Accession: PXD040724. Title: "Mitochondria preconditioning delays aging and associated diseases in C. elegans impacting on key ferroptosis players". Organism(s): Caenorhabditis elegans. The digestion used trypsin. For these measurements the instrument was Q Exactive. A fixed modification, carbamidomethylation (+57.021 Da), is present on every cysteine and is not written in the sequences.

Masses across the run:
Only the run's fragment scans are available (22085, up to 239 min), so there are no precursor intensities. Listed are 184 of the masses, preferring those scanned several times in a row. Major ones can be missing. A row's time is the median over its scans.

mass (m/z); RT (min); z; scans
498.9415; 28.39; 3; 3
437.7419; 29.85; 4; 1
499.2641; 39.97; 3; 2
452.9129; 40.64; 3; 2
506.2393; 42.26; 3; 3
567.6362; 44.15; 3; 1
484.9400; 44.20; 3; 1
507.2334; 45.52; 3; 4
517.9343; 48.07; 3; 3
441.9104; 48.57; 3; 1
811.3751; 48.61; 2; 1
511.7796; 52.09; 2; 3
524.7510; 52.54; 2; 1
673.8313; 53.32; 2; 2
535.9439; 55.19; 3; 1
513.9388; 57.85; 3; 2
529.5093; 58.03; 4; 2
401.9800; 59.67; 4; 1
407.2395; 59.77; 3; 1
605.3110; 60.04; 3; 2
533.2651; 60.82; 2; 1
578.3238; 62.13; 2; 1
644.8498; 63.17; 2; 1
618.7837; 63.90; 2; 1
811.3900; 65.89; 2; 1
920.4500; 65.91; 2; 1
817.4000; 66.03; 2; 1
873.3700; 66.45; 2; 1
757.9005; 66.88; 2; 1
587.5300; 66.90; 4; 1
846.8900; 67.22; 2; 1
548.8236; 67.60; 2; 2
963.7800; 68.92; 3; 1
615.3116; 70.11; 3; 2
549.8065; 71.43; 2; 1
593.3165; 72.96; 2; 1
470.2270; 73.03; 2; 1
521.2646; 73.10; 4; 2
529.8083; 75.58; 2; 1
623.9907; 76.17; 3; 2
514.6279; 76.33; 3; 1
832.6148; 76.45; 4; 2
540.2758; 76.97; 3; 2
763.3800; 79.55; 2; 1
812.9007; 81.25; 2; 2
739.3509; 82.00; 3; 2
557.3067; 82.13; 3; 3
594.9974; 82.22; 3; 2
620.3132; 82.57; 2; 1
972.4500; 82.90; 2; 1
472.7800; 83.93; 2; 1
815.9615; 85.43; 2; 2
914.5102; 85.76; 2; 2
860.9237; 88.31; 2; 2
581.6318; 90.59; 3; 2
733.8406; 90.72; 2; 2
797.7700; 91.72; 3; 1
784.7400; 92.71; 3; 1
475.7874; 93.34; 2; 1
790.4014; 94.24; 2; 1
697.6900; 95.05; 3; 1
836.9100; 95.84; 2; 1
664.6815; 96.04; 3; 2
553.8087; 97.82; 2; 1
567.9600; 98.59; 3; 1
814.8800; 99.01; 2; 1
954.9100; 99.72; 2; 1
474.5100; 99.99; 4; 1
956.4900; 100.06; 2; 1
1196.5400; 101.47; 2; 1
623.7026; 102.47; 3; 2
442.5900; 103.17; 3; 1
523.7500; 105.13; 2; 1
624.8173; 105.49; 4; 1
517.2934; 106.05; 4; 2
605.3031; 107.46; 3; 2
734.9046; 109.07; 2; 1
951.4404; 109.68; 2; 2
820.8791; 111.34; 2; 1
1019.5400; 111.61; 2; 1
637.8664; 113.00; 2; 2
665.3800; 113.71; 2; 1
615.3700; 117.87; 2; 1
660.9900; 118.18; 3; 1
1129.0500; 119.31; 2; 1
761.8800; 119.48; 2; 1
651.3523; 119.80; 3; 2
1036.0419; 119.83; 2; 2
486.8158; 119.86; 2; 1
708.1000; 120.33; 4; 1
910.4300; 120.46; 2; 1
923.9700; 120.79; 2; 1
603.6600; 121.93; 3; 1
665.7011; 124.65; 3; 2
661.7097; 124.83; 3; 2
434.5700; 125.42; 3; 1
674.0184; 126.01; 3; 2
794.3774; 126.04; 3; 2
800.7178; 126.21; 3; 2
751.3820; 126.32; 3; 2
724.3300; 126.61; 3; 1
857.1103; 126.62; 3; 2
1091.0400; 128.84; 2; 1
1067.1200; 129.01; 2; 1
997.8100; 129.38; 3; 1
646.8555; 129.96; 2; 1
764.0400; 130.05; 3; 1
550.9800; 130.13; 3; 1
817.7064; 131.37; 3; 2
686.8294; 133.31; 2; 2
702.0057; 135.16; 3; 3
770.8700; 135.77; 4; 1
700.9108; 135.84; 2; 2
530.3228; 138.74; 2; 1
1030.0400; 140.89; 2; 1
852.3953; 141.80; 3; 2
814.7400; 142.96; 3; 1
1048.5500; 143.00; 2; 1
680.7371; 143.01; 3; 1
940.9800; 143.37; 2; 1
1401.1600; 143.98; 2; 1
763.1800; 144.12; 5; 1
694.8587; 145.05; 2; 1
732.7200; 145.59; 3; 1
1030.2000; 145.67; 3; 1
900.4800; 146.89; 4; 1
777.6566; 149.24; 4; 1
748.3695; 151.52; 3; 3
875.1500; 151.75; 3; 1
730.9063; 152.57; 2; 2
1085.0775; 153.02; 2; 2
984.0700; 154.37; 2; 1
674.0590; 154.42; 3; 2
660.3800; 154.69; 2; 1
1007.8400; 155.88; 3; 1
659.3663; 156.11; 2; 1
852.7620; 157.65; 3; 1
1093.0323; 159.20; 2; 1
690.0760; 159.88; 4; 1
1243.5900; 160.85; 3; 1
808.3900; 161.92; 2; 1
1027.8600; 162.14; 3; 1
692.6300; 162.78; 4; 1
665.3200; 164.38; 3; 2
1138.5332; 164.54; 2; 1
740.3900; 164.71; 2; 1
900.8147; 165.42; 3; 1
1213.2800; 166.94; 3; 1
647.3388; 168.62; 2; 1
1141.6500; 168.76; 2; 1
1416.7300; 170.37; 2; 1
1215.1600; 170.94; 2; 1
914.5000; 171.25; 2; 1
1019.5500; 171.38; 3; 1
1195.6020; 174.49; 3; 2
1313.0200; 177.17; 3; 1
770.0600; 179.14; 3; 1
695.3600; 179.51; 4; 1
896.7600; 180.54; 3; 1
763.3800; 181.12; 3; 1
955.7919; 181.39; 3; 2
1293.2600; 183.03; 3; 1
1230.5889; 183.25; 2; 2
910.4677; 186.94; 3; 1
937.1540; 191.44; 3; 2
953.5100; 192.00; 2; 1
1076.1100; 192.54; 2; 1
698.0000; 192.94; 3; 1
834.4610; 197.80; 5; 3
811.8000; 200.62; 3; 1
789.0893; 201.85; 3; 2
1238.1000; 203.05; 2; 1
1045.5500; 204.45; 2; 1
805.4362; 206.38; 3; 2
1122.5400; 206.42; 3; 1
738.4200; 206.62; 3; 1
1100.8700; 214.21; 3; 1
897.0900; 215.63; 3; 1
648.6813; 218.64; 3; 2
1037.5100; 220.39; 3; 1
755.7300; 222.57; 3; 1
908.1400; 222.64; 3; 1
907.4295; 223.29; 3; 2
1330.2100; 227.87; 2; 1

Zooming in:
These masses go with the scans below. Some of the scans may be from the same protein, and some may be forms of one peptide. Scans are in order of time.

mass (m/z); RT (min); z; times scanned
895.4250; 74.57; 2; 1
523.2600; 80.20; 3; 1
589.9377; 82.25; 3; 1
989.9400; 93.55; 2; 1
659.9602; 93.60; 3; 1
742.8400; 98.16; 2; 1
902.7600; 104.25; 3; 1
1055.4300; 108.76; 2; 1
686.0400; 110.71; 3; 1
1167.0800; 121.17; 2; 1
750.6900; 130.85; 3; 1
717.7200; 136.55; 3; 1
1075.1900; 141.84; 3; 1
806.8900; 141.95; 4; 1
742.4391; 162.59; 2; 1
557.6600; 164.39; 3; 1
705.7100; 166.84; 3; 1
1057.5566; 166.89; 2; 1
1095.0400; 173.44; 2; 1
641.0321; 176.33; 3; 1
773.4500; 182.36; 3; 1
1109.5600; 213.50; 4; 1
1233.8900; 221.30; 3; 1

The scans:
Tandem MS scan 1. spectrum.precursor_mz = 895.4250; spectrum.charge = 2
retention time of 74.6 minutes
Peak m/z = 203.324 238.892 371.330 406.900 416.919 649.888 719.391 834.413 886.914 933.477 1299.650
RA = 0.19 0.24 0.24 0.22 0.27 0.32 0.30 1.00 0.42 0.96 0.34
Ions assigned:
| m/z | ion |
|---|---|
| 719.391 | y6 |
| 834.413 | y7 +D |
| 933.477 | y8 +V |
| 886.914 | p-NH3++ |
Proposed sequence: (+42.01)-SDENGPSKVDLQTAMR (about even)

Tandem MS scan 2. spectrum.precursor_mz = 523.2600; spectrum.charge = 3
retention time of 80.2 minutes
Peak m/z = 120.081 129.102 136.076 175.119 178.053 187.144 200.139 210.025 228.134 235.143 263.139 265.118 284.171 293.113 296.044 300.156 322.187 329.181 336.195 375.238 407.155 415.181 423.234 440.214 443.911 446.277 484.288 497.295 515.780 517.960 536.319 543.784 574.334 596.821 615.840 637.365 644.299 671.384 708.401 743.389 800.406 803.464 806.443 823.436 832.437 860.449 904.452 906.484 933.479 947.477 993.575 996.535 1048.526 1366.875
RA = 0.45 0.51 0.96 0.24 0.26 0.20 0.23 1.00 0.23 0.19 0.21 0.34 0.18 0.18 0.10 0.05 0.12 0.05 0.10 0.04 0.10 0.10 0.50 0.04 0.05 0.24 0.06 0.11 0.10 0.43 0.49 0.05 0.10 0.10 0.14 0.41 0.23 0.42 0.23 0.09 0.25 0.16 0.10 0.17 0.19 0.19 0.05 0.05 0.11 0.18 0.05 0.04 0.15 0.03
Ions assigned:
| m/z | ion |
|---|---|
| 284.171 | y2 +HK |
| 484.288 | y4 +SI |
| 743.389 | y6 +VC |
| 800.406 | y7 +G |
| 947.477 | y8 +F |
| 1048.526 | y9 +T |
| 293.113 | b2 +YE |
| 407.155 | b3 +N |
| 129.102 | y1-H2O |
| 265.118 | a2 |
| 329.181 | internal NLT |
| 120.081 | immonium F |
| 136.076 | immonium Y |
Proposed sequence: YENLTFGVCSIHK (almost certain)
Probably mixed in: KVFAPTTDATITFR, 3+, precursor 523.29. Ions: y1 175.119, y2 322.187, b3 375.238, y3 423.234, b4 446.277, y4 536.319, y5 637.365, y6 708.401, y7 823.436, b8 860.449

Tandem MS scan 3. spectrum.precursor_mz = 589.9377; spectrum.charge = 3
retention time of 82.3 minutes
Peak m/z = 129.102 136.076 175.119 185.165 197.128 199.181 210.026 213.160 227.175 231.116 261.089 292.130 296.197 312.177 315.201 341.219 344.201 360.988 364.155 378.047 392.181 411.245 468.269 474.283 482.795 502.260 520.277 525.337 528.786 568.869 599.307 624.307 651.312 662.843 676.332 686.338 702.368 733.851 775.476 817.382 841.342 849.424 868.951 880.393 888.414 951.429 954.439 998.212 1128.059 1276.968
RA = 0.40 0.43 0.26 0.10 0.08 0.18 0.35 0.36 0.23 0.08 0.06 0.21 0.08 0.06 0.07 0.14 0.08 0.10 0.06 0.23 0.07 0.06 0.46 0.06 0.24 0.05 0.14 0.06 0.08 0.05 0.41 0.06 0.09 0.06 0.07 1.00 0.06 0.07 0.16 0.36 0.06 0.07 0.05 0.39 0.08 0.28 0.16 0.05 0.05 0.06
Ions assigned:
| m/z | ion |
|---|---|
| 175.119 | y1 +R |
| 312.177 | y2 +H |
| 411.245 | y3 +V |
| 468.269 | y4 +G |
| 599.307 | y5 +M |
| 686.338 | y6 +S |
| 817.382 | y7 +M |
| 888.414 | y8 +A |
| 520.277 | b4 |
| 651.312 | b5 +M |
| 880.393 | b7 +ND |
| 951.429 | b8 +A |
| 502.260 | b4-H2O |
| 392.181 | internal YDL |
| 136.076 | immonium Y |
Proposed sequence: KYDLMNDAMSMGVHR (almost certain)

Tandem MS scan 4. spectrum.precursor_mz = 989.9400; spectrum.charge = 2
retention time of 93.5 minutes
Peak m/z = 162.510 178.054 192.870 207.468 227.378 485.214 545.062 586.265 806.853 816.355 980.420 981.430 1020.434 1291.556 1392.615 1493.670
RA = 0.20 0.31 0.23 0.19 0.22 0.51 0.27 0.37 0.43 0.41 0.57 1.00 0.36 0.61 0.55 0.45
Ions assigned:
| m/z | ion |
|---|---|
| 1291.556 | y11 |
| 1392.615 | y12 +T |
| 1493.670 | y13 +T |
| 485.214 | b4 |
| 586.265 | b5 +T |
| 806.853 | y14-H2O++ |
| 980.420 | p-H2O++ |
Proposed sequence: AFEHTTSYDESISGFMR as its M+1 isotope (about even)

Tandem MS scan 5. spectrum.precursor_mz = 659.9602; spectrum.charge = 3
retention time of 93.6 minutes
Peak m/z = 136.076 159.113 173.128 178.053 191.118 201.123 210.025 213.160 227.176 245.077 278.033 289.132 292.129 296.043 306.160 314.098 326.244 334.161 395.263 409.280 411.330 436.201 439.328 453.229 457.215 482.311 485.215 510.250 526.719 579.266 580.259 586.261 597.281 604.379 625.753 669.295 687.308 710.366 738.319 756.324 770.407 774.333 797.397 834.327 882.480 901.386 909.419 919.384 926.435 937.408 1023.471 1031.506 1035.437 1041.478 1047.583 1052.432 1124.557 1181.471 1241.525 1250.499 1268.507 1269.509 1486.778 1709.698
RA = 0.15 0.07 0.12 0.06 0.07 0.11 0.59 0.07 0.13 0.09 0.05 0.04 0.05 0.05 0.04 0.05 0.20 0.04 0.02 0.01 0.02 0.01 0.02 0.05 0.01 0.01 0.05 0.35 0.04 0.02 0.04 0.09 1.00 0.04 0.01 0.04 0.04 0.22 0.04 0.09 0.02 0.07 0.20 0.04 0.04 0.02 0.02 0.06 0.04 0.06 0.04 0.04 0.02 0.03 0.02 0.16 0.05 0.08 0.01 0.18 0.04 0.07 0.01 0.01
Ions assigned:
| m/z | ion |
|---|---|
| 306.160 | y2 +MR |
| 453.229 | y3 +F |
| 510.250 | y4 +G |
| 597.281 | y5 +S |
| 710.366 | y6 +I |
| 797.397 | y7 +S |
| 926.435 | y8 +E |
| 485.215 | b4 |
| 586.261 | b5 +T |
| 687.308 | b6 +T |
| 937.408 | b8 +SY |
| 1052.432 | b9 +D |
| 526.719 | b9++ |
| 1181.471 | b10 +E |
| 1268.507 | b11 +S |
| 289.132 | y2-NH3 |
| 436.201 | y3-NH3 |
| 579.266 | y5-H2O |
| 580.259 | y5-NH3 |
| 909.419 | y8-NH3 |
| 669.295 | b6-H2O |
| 756.324 | b7-H2O |
| 1250.499 | b11-H2O |
| 625.753 | b11-H2O++ |
| 191.118 | a2 |
| 173.128 | internal SI-CO |
| 201.123 | internal SI |
| 245.077 | internal DE |
| 292.129 | internal SGF |
| 136.076 | immonium Y |
Proposed sequence: AFEHTTSYDESISGFMR (almost certain)

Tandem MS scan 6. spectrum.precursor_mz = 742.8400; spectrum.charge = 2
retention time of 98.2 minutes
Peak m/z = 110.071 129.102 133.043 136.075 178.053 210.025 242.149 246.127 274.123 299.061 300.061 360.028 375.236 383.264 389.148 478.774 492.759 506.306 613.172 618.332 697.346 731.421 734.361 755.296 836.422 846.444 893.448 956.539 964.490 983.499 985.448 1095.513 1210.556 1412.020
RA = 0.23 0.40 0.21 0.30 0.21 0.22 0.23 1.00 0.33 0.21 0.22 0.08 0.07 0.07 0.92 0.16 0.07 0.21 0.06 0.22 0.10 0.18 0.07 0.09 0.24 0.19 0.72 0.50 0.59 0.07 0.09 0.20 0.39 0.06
Ions assigned:
| m/z | ion |
|---|---|
| 506.306 | y4 |
| 836.422 | y8 |
| 893.448 | y9 +G |
| 964.490 | y10 +A |
| 1095.513 | y11 +M |
| 1210.556 | y12 +D |
| 274.123 | b2 +CL |
| 389.148 | b3 +D |
| 133.043 | a1 |
| 246.127 | a2 |
Proposed sequence: CLDMAGGTGDIAFR as its M+1 isotope (highly likely)

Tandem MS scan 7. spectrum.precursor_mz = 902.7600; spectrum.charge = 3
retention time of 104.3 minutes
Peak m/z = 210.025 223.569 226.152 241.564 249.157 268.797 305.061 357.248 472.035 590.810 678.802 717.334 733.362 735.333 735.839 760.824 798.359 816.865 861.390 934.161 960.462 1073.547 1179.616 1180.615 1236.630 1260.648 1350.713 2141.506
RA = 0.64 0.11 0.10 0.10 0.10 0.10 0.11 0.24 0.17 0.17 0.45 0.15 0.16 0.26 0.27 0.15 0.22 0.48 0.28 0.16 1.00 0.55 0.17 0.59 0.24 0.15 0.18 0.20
Ions assigned:
| m/z | ion |
|---|---|
| 357.248 | y3 +PIK |
| 861.390 | y7 |
| 960.462 | y8 +V |
| 1073.547 | y9 +I |
| 1236.630 | y10 +Y |
| 798.359 | b7 |
| 678.802 | b12++ |
| 735.333 | b13++ +L |
| 816.865 | b14++ +Y |
| 735.839 | b13++ iso1 |
Proposed sequence: YGTNPHQKDDAELYIVEDEMPIK as its M+1 isotope (highly likely)

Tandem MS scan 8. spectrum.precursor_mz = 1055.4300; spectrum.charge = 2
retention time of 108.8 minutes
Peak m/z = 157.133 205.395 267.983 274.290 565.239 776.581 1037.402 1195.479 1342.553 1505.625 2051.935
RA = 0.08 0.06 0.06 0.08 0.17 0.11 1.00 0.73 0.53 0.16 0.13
Ions assigned:
| m/z | ion |
|---|---|
| 565.239 | y4 |
| 1037.402 | y8 |
| 1195.479 | y10 +GT |
| 1342.553 | y11 +F |
| 1505.625 | y12 +Y |
| 157.133 | a2 |
Proposed sequence: AISSDMYFGTPEMDCETR (highly likely)

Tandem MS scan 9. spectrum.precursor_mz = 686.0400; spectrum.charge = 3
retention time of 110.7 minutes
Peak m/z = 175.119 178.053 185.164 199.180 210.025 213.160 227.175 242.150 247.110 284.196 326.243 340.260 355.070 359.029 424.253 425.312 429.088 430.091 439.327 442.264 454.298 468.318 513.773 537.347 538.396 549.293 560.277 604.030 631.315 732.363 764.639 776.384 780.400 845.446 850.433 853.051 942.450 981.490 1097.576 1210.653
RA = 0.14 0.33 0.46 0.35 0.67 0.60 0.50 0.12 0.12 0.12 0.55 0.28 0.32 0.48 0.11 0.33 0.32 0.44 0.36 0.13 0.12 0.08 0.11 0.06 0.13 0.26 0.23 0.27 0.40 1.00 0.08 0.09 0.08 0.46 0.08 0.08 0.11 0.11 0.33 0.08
Ions assigned: no ion series assigned
Proposed sequence: no reliable match

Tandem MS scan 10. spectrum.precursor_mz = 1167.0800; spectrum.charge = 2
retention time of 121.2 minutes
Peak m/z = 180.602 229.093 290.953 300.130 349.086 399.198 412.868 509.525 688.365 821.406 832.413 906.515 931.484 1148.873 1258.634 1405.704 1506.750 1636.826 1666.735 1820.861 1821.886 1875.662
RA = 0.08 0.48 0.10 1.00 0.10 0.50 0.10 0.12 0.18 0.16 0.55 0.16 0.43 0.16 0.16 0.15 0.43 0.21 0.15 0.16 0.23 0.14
Ions assigned:
| m/z | ion |
|---|---|
| 688.365 | y6 |
| 832.413 | y8 +GS |
| 931.484 | y9 +V |
| 1258.634 | y12 +NNV |
| 1405.704 | y13 +F |
| 1506.750 | y14 +T |
| 1820.861 | y17 +NAE |
| 229.093 | b2 +NN |
| 300.130 | b3 +A |
| 399.198 | b4 +V |
Proposed sequence: NNAVINAETFNNVVGSANELNK as its M+1 isotope (highly likely) or NNAVIN(+0.98)AETFNNVVGSANELNK (less likely)

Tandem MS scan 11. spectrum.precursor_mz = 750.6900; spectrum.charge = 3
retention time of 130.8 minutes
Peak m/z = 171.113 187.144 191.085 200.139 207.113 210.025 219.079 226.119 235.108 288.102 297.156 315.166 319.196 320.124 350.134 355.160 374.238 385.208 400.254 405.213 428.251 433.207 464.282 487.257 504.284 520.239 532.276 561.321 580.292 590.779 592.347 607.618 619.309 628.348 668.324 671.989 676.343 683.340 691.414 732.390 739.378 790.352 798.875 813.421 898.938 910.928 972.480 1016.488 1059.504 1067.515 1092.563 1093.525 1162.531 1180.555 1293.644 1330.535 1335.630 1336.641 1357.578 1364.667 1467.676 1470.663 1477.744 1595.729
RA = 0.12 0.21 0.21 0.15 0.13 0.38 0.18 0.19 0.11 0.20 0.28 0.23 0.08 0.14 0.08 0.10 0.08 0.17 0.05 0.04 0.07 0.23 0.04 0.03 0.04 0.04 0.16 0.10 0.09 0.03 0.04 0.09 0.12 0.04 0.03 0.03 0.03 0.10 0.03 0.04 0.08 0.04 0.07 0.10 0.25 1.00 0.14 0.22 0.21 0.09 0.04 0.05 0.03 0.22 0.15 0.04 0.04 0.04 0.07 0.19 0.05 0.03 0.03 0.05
Ions assigned:
| m/z | ion |
|---|---|
| 319.196 | y3 +TAK |
| 561.321 | y5 +EL |
| 676.343 | y6 +D |
| 1093.525 | y9 +EKC |
| 1180.555 | y10 +S |
| 590.779 | y10++ |
| 1293.644 | y11 +L |
| 1364.667 | y12 +A |
| 1477.744 | y13 +I |
| 739.378 | y13++ |
| 898.938 | y16++ +GDF |
| 972.480 | y17++ +F |
| 1059.504 | y19++ +SS |
| 219.079 | b2 +MS |
| 200.139 | y2-H2O |
| 1162.531 | y10-H2O |
| 288.102 | b3-H2O |
| 191.085 | a2 |
| 320.124 | internal FGD |
| 433.207 | internal GDFI |
Proposed sequence: MSSFGDFIALSEKCDELTAK as its M+1 isotope (almost certain)

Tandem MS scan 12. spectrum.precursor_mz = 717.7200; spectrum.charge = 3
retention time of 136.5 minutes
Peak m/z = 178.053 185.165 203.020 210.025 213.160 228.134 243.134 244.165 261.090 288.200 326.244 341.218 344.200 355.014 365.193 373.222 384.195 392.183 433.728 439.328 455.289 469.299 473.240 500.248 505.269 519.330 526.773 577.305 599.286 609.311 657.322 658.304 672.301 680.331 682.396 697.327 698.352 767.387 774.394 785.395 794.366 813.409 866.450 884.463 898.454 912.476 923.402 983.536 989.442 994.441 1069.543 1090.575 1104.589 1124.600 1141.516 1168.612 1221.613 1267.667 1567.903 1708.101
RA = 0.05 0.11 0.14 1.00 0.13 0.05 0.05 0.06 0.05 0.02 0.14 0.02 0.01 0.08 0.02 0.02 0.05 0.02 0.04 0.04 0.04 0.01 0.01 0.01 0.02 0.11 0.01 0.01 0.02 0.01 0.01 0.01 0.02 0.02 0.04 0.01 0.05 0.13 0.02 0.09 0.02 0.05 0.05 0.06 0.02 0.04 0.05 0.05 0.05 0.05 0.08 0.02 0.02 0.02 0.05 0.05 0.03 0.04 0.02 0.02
Ions assigned:
| m/z | ion |
|---|---|
| 519.330 | y4 |
| 682.396 | y5 +Y |
| 1069.543 | y8 +CNL |
| 1168.612 | y9 +V |
| 1267.667 | y10 +V |
| 365.193 | b3 +HNI |
| 599.286 | b5 +SF |
| 698.352 | b6 +V |
| 785.395 | b7 +S |
| 884.463 | b8 +V |
| 983.536 | b9 +V |
| 526.773 | y8-NH3++ |
| 767.387 | b7-H2O |
| 384.195 | b7-H2O++ |
| 866.450 | b8-H2O |
| 433.728 | b8-H2O++ |
| 373.222 | internal PFK |
Proposed sequence: HNISFVSVVVCNLYPFKK (almost certain)

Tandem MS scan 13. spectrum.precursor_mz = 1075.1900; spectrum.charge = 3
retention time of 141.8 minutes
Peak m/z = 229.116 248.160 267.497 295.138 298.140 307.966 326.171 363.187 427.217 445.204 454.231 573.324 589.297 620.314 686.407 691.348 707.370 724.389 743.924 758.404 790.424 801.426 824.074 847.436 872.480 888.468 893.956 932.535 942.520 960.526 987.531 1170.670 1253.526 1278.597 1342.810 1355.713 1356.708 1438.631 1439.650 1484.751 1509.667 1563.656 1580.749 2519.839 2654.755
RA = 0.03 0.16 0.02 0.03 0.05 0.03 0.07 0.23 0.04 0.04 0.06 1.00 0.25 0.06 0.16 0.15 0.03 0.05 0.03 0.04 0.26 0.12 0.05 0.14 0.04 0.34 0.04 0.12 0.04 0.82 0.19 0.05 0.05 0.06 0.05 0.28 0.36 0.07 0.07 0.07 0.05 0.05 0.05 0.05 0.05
Ions assigned:
| m/z | ion |
|---|---|
| 248.160 | y2 +TK |
| 363.187 | y3 +D |
| 573.324 | y5 +PI |
| 686.407 | y6 +L |
| 801.426 | y7 +D |
| 888.468 | y8 +S |
| 987.531 | y9 +V |
| 1278.597 | y11 +CM |
| 1438.631 | y12 +C |
| 1509.667 | y13 +A |
| 620.314 | b7 |
| 691.348 | b8 +A |
| 790.424 | b9 +V |
| 847.436 | b10 +G |
| 960.526 | b11 +L |
| 1170.670 | b13 +PL |
| 707.370 | b15++ +NE |
| 1563.656 | y14-NH3 |
| 942.520 | b11-H2O |
| 932.535 | a11 |
| 229.116 | internal DL |
| 326.171 | internal DLP |
| 427.217 | internal PIDT |
| 454.231 | internal PLNE |
Proposed sequence: HVSPAGAAVGLPLNETEAACCMVSDLPIDTK (almost certain)

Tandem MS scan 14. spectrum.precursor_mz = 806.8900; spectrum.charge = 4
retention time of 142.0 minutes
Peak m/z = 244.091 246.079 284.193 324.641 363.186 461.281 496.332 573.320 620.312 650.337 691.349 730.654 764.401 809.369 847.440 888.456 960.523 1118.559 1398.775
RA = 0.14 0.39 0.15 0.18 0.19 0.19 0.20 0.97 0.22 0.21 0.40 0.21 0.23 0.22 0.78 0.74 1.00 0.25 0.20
Ions assigned:
| m/z | ion |
|---|---|
| 363.186 | y3 +DTK |
| 573.320 | y5 +PI |
| 888.456 | y8 +SDL |
| 620.312 | b7 |
| 691.349 | b8 +A |
| 847.440 | b10 +VG |
| 960.523 | b11 +L |
| 244.091 | internal NE |
Proposed sequence: HVSPAGAAVGLPLNETEAACCMVSDLPIDTK as its M+1 isotope (more likely than not) or HVSPAGAAVGLPLN(+0.98)ETEAACCMVSDLPIDTK (less likely)

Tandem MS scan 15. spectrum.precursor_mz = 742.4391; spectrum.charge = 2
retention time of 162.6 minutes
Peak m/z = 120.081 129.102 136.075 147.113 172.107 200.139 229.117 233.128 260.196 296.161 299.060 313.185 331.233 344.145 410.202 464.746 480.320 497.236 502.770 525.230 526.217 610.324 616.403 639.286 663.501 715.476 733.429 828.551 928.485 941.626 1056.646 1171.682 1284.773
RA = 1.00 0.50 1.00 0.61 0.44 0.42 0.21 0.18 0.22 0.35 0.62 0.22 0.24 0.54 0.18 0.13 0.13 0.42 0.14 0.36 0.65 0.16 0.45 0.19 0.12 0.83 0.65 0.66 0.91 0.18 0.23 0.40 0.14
Ions assigned:
| m/z | ion |
|---|---|
| 147.113 | y1 +K |
| 260.196 | y2 +L |
| 331.233 | y3 +A |
| 616.403 | y6 +ATI |
| 715.476 | y7 +V |
| 828.551 | y8 +I |
| 941.626 | y9 +L |
| 1171.682 | y11 +DD |
| 1284.773 | y12 +I |
| 313.185 | b3 +QAI |
| 129.102 | y1-H2O |
| 296.161 | b3-NH3 |
| 410.202 | b4-H2O |
| 525.230 | b5-H2O |
| 526.217 | b5-NH3 |
| 172.107 | a2 |
| 733.429 | p-H2O++ |
| 229.117 | internal ID |
| 344.145 | internal IDD |
Proposed sequence: QAIDDLIVATIALK (almost certain)

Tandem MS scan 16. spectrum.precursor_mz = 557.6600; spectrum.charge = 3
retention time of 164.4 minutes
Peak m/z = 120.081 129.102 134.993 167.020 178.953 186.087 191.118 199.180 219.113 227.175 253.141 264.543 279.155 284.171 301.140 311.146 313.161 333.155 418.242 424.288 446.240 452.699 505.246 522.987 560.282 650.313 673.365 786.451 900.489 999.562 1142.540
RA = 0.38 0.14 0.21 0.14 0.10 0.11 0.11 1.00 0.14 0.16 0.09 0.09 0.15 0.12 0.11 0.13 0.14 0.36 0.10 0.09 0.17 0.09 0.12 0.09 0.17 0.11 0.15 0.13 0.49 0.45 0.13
Ions assigned:
| m/z | ion |
|---|---|
| 284.171 | y2 +HK |
| 560.282 | y4 +EF |
| 673.365 | y5 +L |
| 786.451 | y6 +I |
| 900.489 | y7 +N |
| 999.562 | y8 +V |
| 227.175 | b2 +II |
| 129.102 | y1-H2O |
| 199.180 | a2 |
| 186.087 | internal AN |
| 191.118 | internal FA-CO |
| 219.113 | internal FA |
| 333.155 | internal FAN |
| 446.240 | internal IFAN |
| 120.081 | immonium F |
Proposed sequence: IIFANIVNILEFHK (almost certain)

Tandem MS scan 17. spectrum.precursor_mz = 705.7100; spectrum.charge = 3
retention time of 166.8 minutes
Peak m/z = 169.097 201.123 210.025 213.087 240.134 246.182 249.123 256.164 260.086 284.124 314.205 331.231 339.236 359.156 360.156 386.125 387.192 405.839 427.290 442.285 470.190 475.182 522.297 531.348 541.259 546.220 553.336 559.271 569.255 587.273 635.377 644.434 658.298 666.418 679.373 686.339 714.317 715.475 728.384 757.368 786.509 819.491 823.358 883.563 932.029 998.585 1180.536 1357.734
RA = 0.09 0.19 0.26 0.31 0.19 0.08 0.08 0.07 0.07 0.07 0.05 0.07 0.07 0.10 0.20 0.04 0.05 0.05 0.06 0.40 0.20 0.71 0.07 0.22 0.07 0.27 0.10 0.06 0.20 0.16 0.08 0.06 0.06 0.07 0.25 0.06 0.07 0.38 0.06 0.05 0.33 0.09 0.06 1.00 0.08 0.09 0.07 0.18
Ions assigned:
| m/z | ion |
|---|---|
| 331.231 | y3 +LAK |
| 531.348 | y5 +SL |
| 644.434 | y6 +L |
| 715.475 | y7 +A |
| 786.509 | y8 +A |
| 883.563 | y9 +P |
| 442.285 | y9++ |
| 998.585 | y10 +D |
| 1357.734 | y13 +PDF |
| 679.373 | y13++ |
| 587.273 | b6 |
| 686.339 | b7 +V |
| 757.368 | b8 +A |
| 314.205 | y3-NH3 |
| 427.290 | y4-NH3 |
| 470.190 | b5-H2O |
| 569.255 | b6-H2O |
| 201.123 | a2 |
| 559.271 | a6 |
| 169.097 | internal AP |
| 213.087 | internal PD |
| 240.134 | internal PAA |
| 256.164 | internal GVV |
| 260.086 | internal SDG |
| 284.124 | internal APD |
| 359.156 | internal VSDG |
| 360.156 | internal PDF |
| 475.182 | internal PDFD |
| 553.336 | internal PAALSL |
Proposed sequence: EVSDGVVAPDFDPAALSLLAK as its M+1 isotope (almost certain)

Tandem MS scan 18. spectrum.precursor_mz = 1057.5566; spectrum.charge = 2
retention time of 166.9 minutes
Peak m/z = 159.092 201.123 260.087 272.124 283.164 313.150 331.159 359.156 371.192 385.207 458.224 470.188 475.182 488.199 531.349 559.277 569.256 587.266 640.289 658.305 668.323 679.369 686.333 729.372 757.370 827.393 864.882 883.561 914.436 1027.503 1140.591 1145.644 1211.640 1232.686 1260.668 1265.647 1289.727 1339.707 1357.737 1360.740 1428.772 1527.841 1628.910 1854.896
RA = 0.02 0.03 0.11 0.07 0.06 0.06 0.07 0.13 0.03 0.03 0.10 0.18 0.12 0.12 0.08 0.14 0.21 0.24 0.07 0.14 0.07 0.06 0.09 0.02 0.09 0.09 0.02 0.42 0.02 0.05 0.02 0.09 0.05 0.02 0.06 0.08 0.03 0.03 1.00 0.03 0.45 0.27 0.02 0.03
Ions assigned:
| m/z | ion |
|---|---|
| 531.349 | y5 |
| 883.561 | y9 |
| 1145.644 | y11 +FD |
| 1260.668 | y12 +D |
| 1357.737 | y13 +P |
| 679.369 | y13++ |
| 1428.772 | y14 +A |
| 1527.841 | y15 +V |
| 488.199 | b5 |
| 587.266 | b6 +V |
| 686.333 | b7 +V |
| 757.370 | b8 +A |
| 470.188 | b5-H2O |
| 569.256 | b6-H2O |
| 668.323 | b7-H2O |
| 201.123 | a2 |
| 729.372 | a8 |
| 260.087 | internal SDG |
| 272.124 | internal DGV |
| 359.156 | internal VSDG |
| 371.192 | internal DGVV |
| 475.182 | internal PDFD |
Proposed sequence: EVSDGVVAPDFDPAALSLLAK (highly likely)

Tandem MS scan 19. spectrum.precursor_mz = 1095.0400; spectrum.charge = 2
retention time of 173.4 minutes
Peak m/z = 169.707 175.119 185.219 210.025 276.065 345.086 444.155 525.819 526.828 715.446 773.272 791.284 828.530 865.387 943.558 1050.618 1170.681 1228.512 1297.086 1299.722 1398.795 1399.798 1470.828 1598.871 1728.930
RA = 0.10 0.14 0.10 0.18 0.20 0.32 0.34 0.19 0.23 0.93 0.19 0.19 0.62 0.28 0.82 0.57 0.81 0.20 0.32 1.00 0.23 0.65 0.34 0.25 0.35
Ions assigned:
| m/z | ion |
|---|---|
| 175.119 | y1 +R |
| 715.446 | y7 |
| 828.530 | y8 +I |
| 943.558 | y9 +D |
| 1170.681 | y11 +NI |
| 1299.722 | y12 +E |
| 1398.795 | y13 +V |
| 1598.871 | y15 +EA |
| 276.065 | b2 +DC |
| 791.284 | b7 |
| 345.086 | b3-H2O |
| 444.155 | b4-H2O |
| 773.272 | b7-H2O |
| 1228.512 | b11-H2O |
Proposed sequence: DCSVEEAVENIDIGGVTLLR (highly likely)

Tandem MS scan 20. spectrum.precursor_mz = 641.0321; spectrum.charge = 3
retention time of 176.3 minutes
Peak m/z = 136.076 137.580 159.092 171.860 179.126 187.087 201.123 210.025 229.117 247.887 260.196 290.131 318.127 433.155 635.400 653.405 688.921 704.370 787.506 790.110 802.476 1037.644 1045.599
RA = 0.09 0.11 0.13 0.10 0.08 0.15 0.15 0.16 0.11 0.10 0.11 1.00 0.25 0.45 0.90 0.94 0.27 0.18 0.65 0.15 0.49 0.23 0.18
Ions assigned:
| m/z | ion |
|---|---|
| 260.196 | y2 +LK |
| 787.506 | y7 |
| 1037.644 | y9 +HL |
| 802.476 | y15++ |
| 318.127 | b2 +MW |
| 433.155 | b3 +D |
| 290.131 | a2 |
| 201.123 | internal DI-CO |
| 229.117 | internal DI |
| 159.092 | immonium W |
Proposed sequence: MWDIAPGIHLPVIFALK (highly likely)

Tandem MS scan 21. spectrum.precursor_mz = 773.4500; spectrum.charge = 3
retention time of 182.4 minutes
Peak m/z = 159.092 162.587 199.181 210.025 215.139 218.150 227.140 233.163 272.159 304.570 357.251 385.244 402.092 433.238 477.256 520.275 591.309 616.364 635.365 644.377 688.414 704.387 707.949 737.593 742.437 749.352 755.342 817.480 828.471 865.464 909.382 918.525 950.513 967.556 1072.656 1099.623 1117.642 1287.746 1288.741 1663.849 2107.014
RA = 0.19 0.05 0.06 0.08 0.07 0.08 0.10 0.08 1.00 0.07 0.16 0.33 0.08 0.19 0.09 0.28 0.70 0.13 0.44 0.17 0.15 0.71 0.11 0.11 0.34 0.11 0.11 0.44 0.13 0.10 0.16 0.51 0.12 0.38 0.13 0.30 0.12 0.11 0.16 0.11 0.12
Ions assigned:
| m/z | ion |
|---|---|
| 218.150 | y2 +AK |
| 433.238 | y5 +GGT |
| 520.275 | y6 +S |
| 591.309 | y7 +A |
| 704.387 | y8 +I |
| 817.480 | y9 +L |
| 918.525 | y10 +T |
| 967.556 | y21++ |
| 272.159 | b3 +TGL |
| 385.244 | b4 +I |
| 1072.656 | b11 |
| 1287.746 | b14 +SAG |
| 644.377 | b14++ |
| 635.365 | b14-H2O++ |
| 742.437 | b16-H2O++ |
| 357.251 | a4 |
| 215.139 | internal LT |
| 1288.741 | b14 iso1 |
Proposed sequence: TGLIPLAHGLVSAGLTLIASGGTAK (highly likely)

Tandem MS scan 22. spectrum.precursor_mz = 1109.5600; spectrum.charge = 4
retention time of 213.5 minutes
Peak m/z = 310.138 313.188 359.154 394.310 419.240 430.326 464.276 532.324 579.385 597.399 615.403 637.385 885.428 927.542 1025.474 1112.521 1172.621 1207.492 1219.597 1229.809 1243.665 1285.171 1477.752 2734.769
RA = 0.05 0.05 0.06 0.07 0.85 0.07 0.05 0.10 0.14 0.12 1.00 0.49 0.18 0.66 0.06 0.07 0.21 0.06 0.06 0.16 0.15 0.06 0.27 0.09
Ions assigned: no ion series assigned
Proposed sequence: no peptide assigned

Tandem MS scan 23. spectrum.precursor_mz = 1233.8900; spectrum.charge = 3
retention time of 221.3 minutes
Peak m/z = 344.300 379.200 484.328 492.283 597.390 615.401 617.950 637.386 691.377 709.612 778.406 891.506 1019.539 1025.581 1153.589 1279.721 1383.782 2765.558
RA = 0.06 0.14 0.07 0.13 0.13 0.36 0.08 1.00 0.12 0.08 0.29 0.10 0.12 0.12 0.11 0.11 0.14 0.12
Ions assigned:
| m/z | ion |
|---|---|
| 379.200 | y3 +MTK |
| 492.283 | y4 +I |
| 691.377 | y6 +AQ |
| 778.406 | y7 +S |
| 891.506 | y8 +L |
| 1019.539 | y9 +Q |
| 1279.721 | y11 +FL |
Proposed sequence: SVVFFNDVEEDDSELDQYECFLQLSAQIMTK (about even)

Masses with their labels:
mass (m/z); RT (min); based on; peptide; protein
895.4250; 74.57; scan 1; (+42.01)-SDENGPSKVDLQTAMR (uncertain); F07F6.4, if the peptide is right
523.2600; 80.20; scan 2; YENLTFGVCSIHK; coq-5
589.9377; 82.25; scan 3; KYDLMNDAMSMGVHR; coq-5
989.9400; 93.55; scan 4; AFEHTTSYDESISGFMR as its M+1 isotope (uncertain); atic-1, if the peptide is right
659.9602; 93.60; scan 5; AFEHTTSYDESISGFMR; atic-1
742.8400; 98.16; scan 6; CLDMAGGTGDIAFR as its M+1 isotope; coq-5
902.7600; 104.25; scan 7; YGTNPHQKDDAELYIVEDEMPIK as its M+1 isotope; atic-1
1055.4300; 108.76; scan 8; AISSDMYFGTPEMDCETR; F07F6.4
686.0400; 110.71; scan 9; unknown; -
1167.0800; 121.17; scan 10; NNAVINAETFNNVVGSANELNK as its M+1 isotope; atic-1
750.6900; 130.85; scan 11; MSSFGDFIALSEKCDELTAK as its M+1 isotope; atic-1
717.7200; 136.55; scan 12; HNISFVSVVVCNLYPFKK; atic-1
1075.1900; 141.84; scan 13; HVSPAGAAVGLPLNETEAACCMVSDLPIDTK; atic-1
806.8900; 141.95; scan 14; HVSPAGAAVGLPLNETEAACCMVSDLPIDTK as its M+1 isotope (uncertain); atic-1
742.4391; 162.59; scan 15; QAIDDLIVATIALK; atic-1
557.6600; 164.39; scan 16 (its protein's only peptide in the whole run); IIFANIVNILEFHK; unc-73 (rests on one peptide)
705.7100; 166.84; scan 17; EVSDGVVAPDFDPAALSLLAK as its M+1 isotope; atic-1
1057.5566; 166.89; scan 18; EVSDGVVAPDFDPAALSLLAK; atic-1
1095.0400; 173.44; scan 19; DCSVEEAVENIDIGGVTLLR; atic-1
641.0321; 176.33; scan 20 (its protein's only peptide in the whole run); MWDIAPGIHLPVIFALK; cku-80 (rests on one peptide)
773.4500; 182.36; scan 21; TGLIPLAHGLVSAGLTLIASGGTAK; atic-1
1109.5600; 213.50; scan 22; unknown; -
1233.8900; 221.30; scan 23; SVVFFNDVEEDDSELDQYECFLQLSAQIMTK (uncertain); csq-1, if the peptide is right

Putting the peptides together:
- Scans 2, 3 and 6: 3 peptides of 2-methoxy-6-polyprenyl-1,4-benzoquinol methylase, mitochondrial (coq-5, P34666). These scans cover residues 67-81, 99-112 and 267-279 of its 285 residues.
- Scans 5, 7, 10, 11, 12, 13, 14, 15, 17, 18, 19 and 21: 10 peptides of Bifunctional purine biosynthesis protein ATIC (atic-1, Q95QQ4). These scans cover residues 16-40, 92-109, 115-134, 176-192, 207-229, 267-297, 314-333, 338-358 and 393-428 of its 594 residues. Scan 4 may belong here too.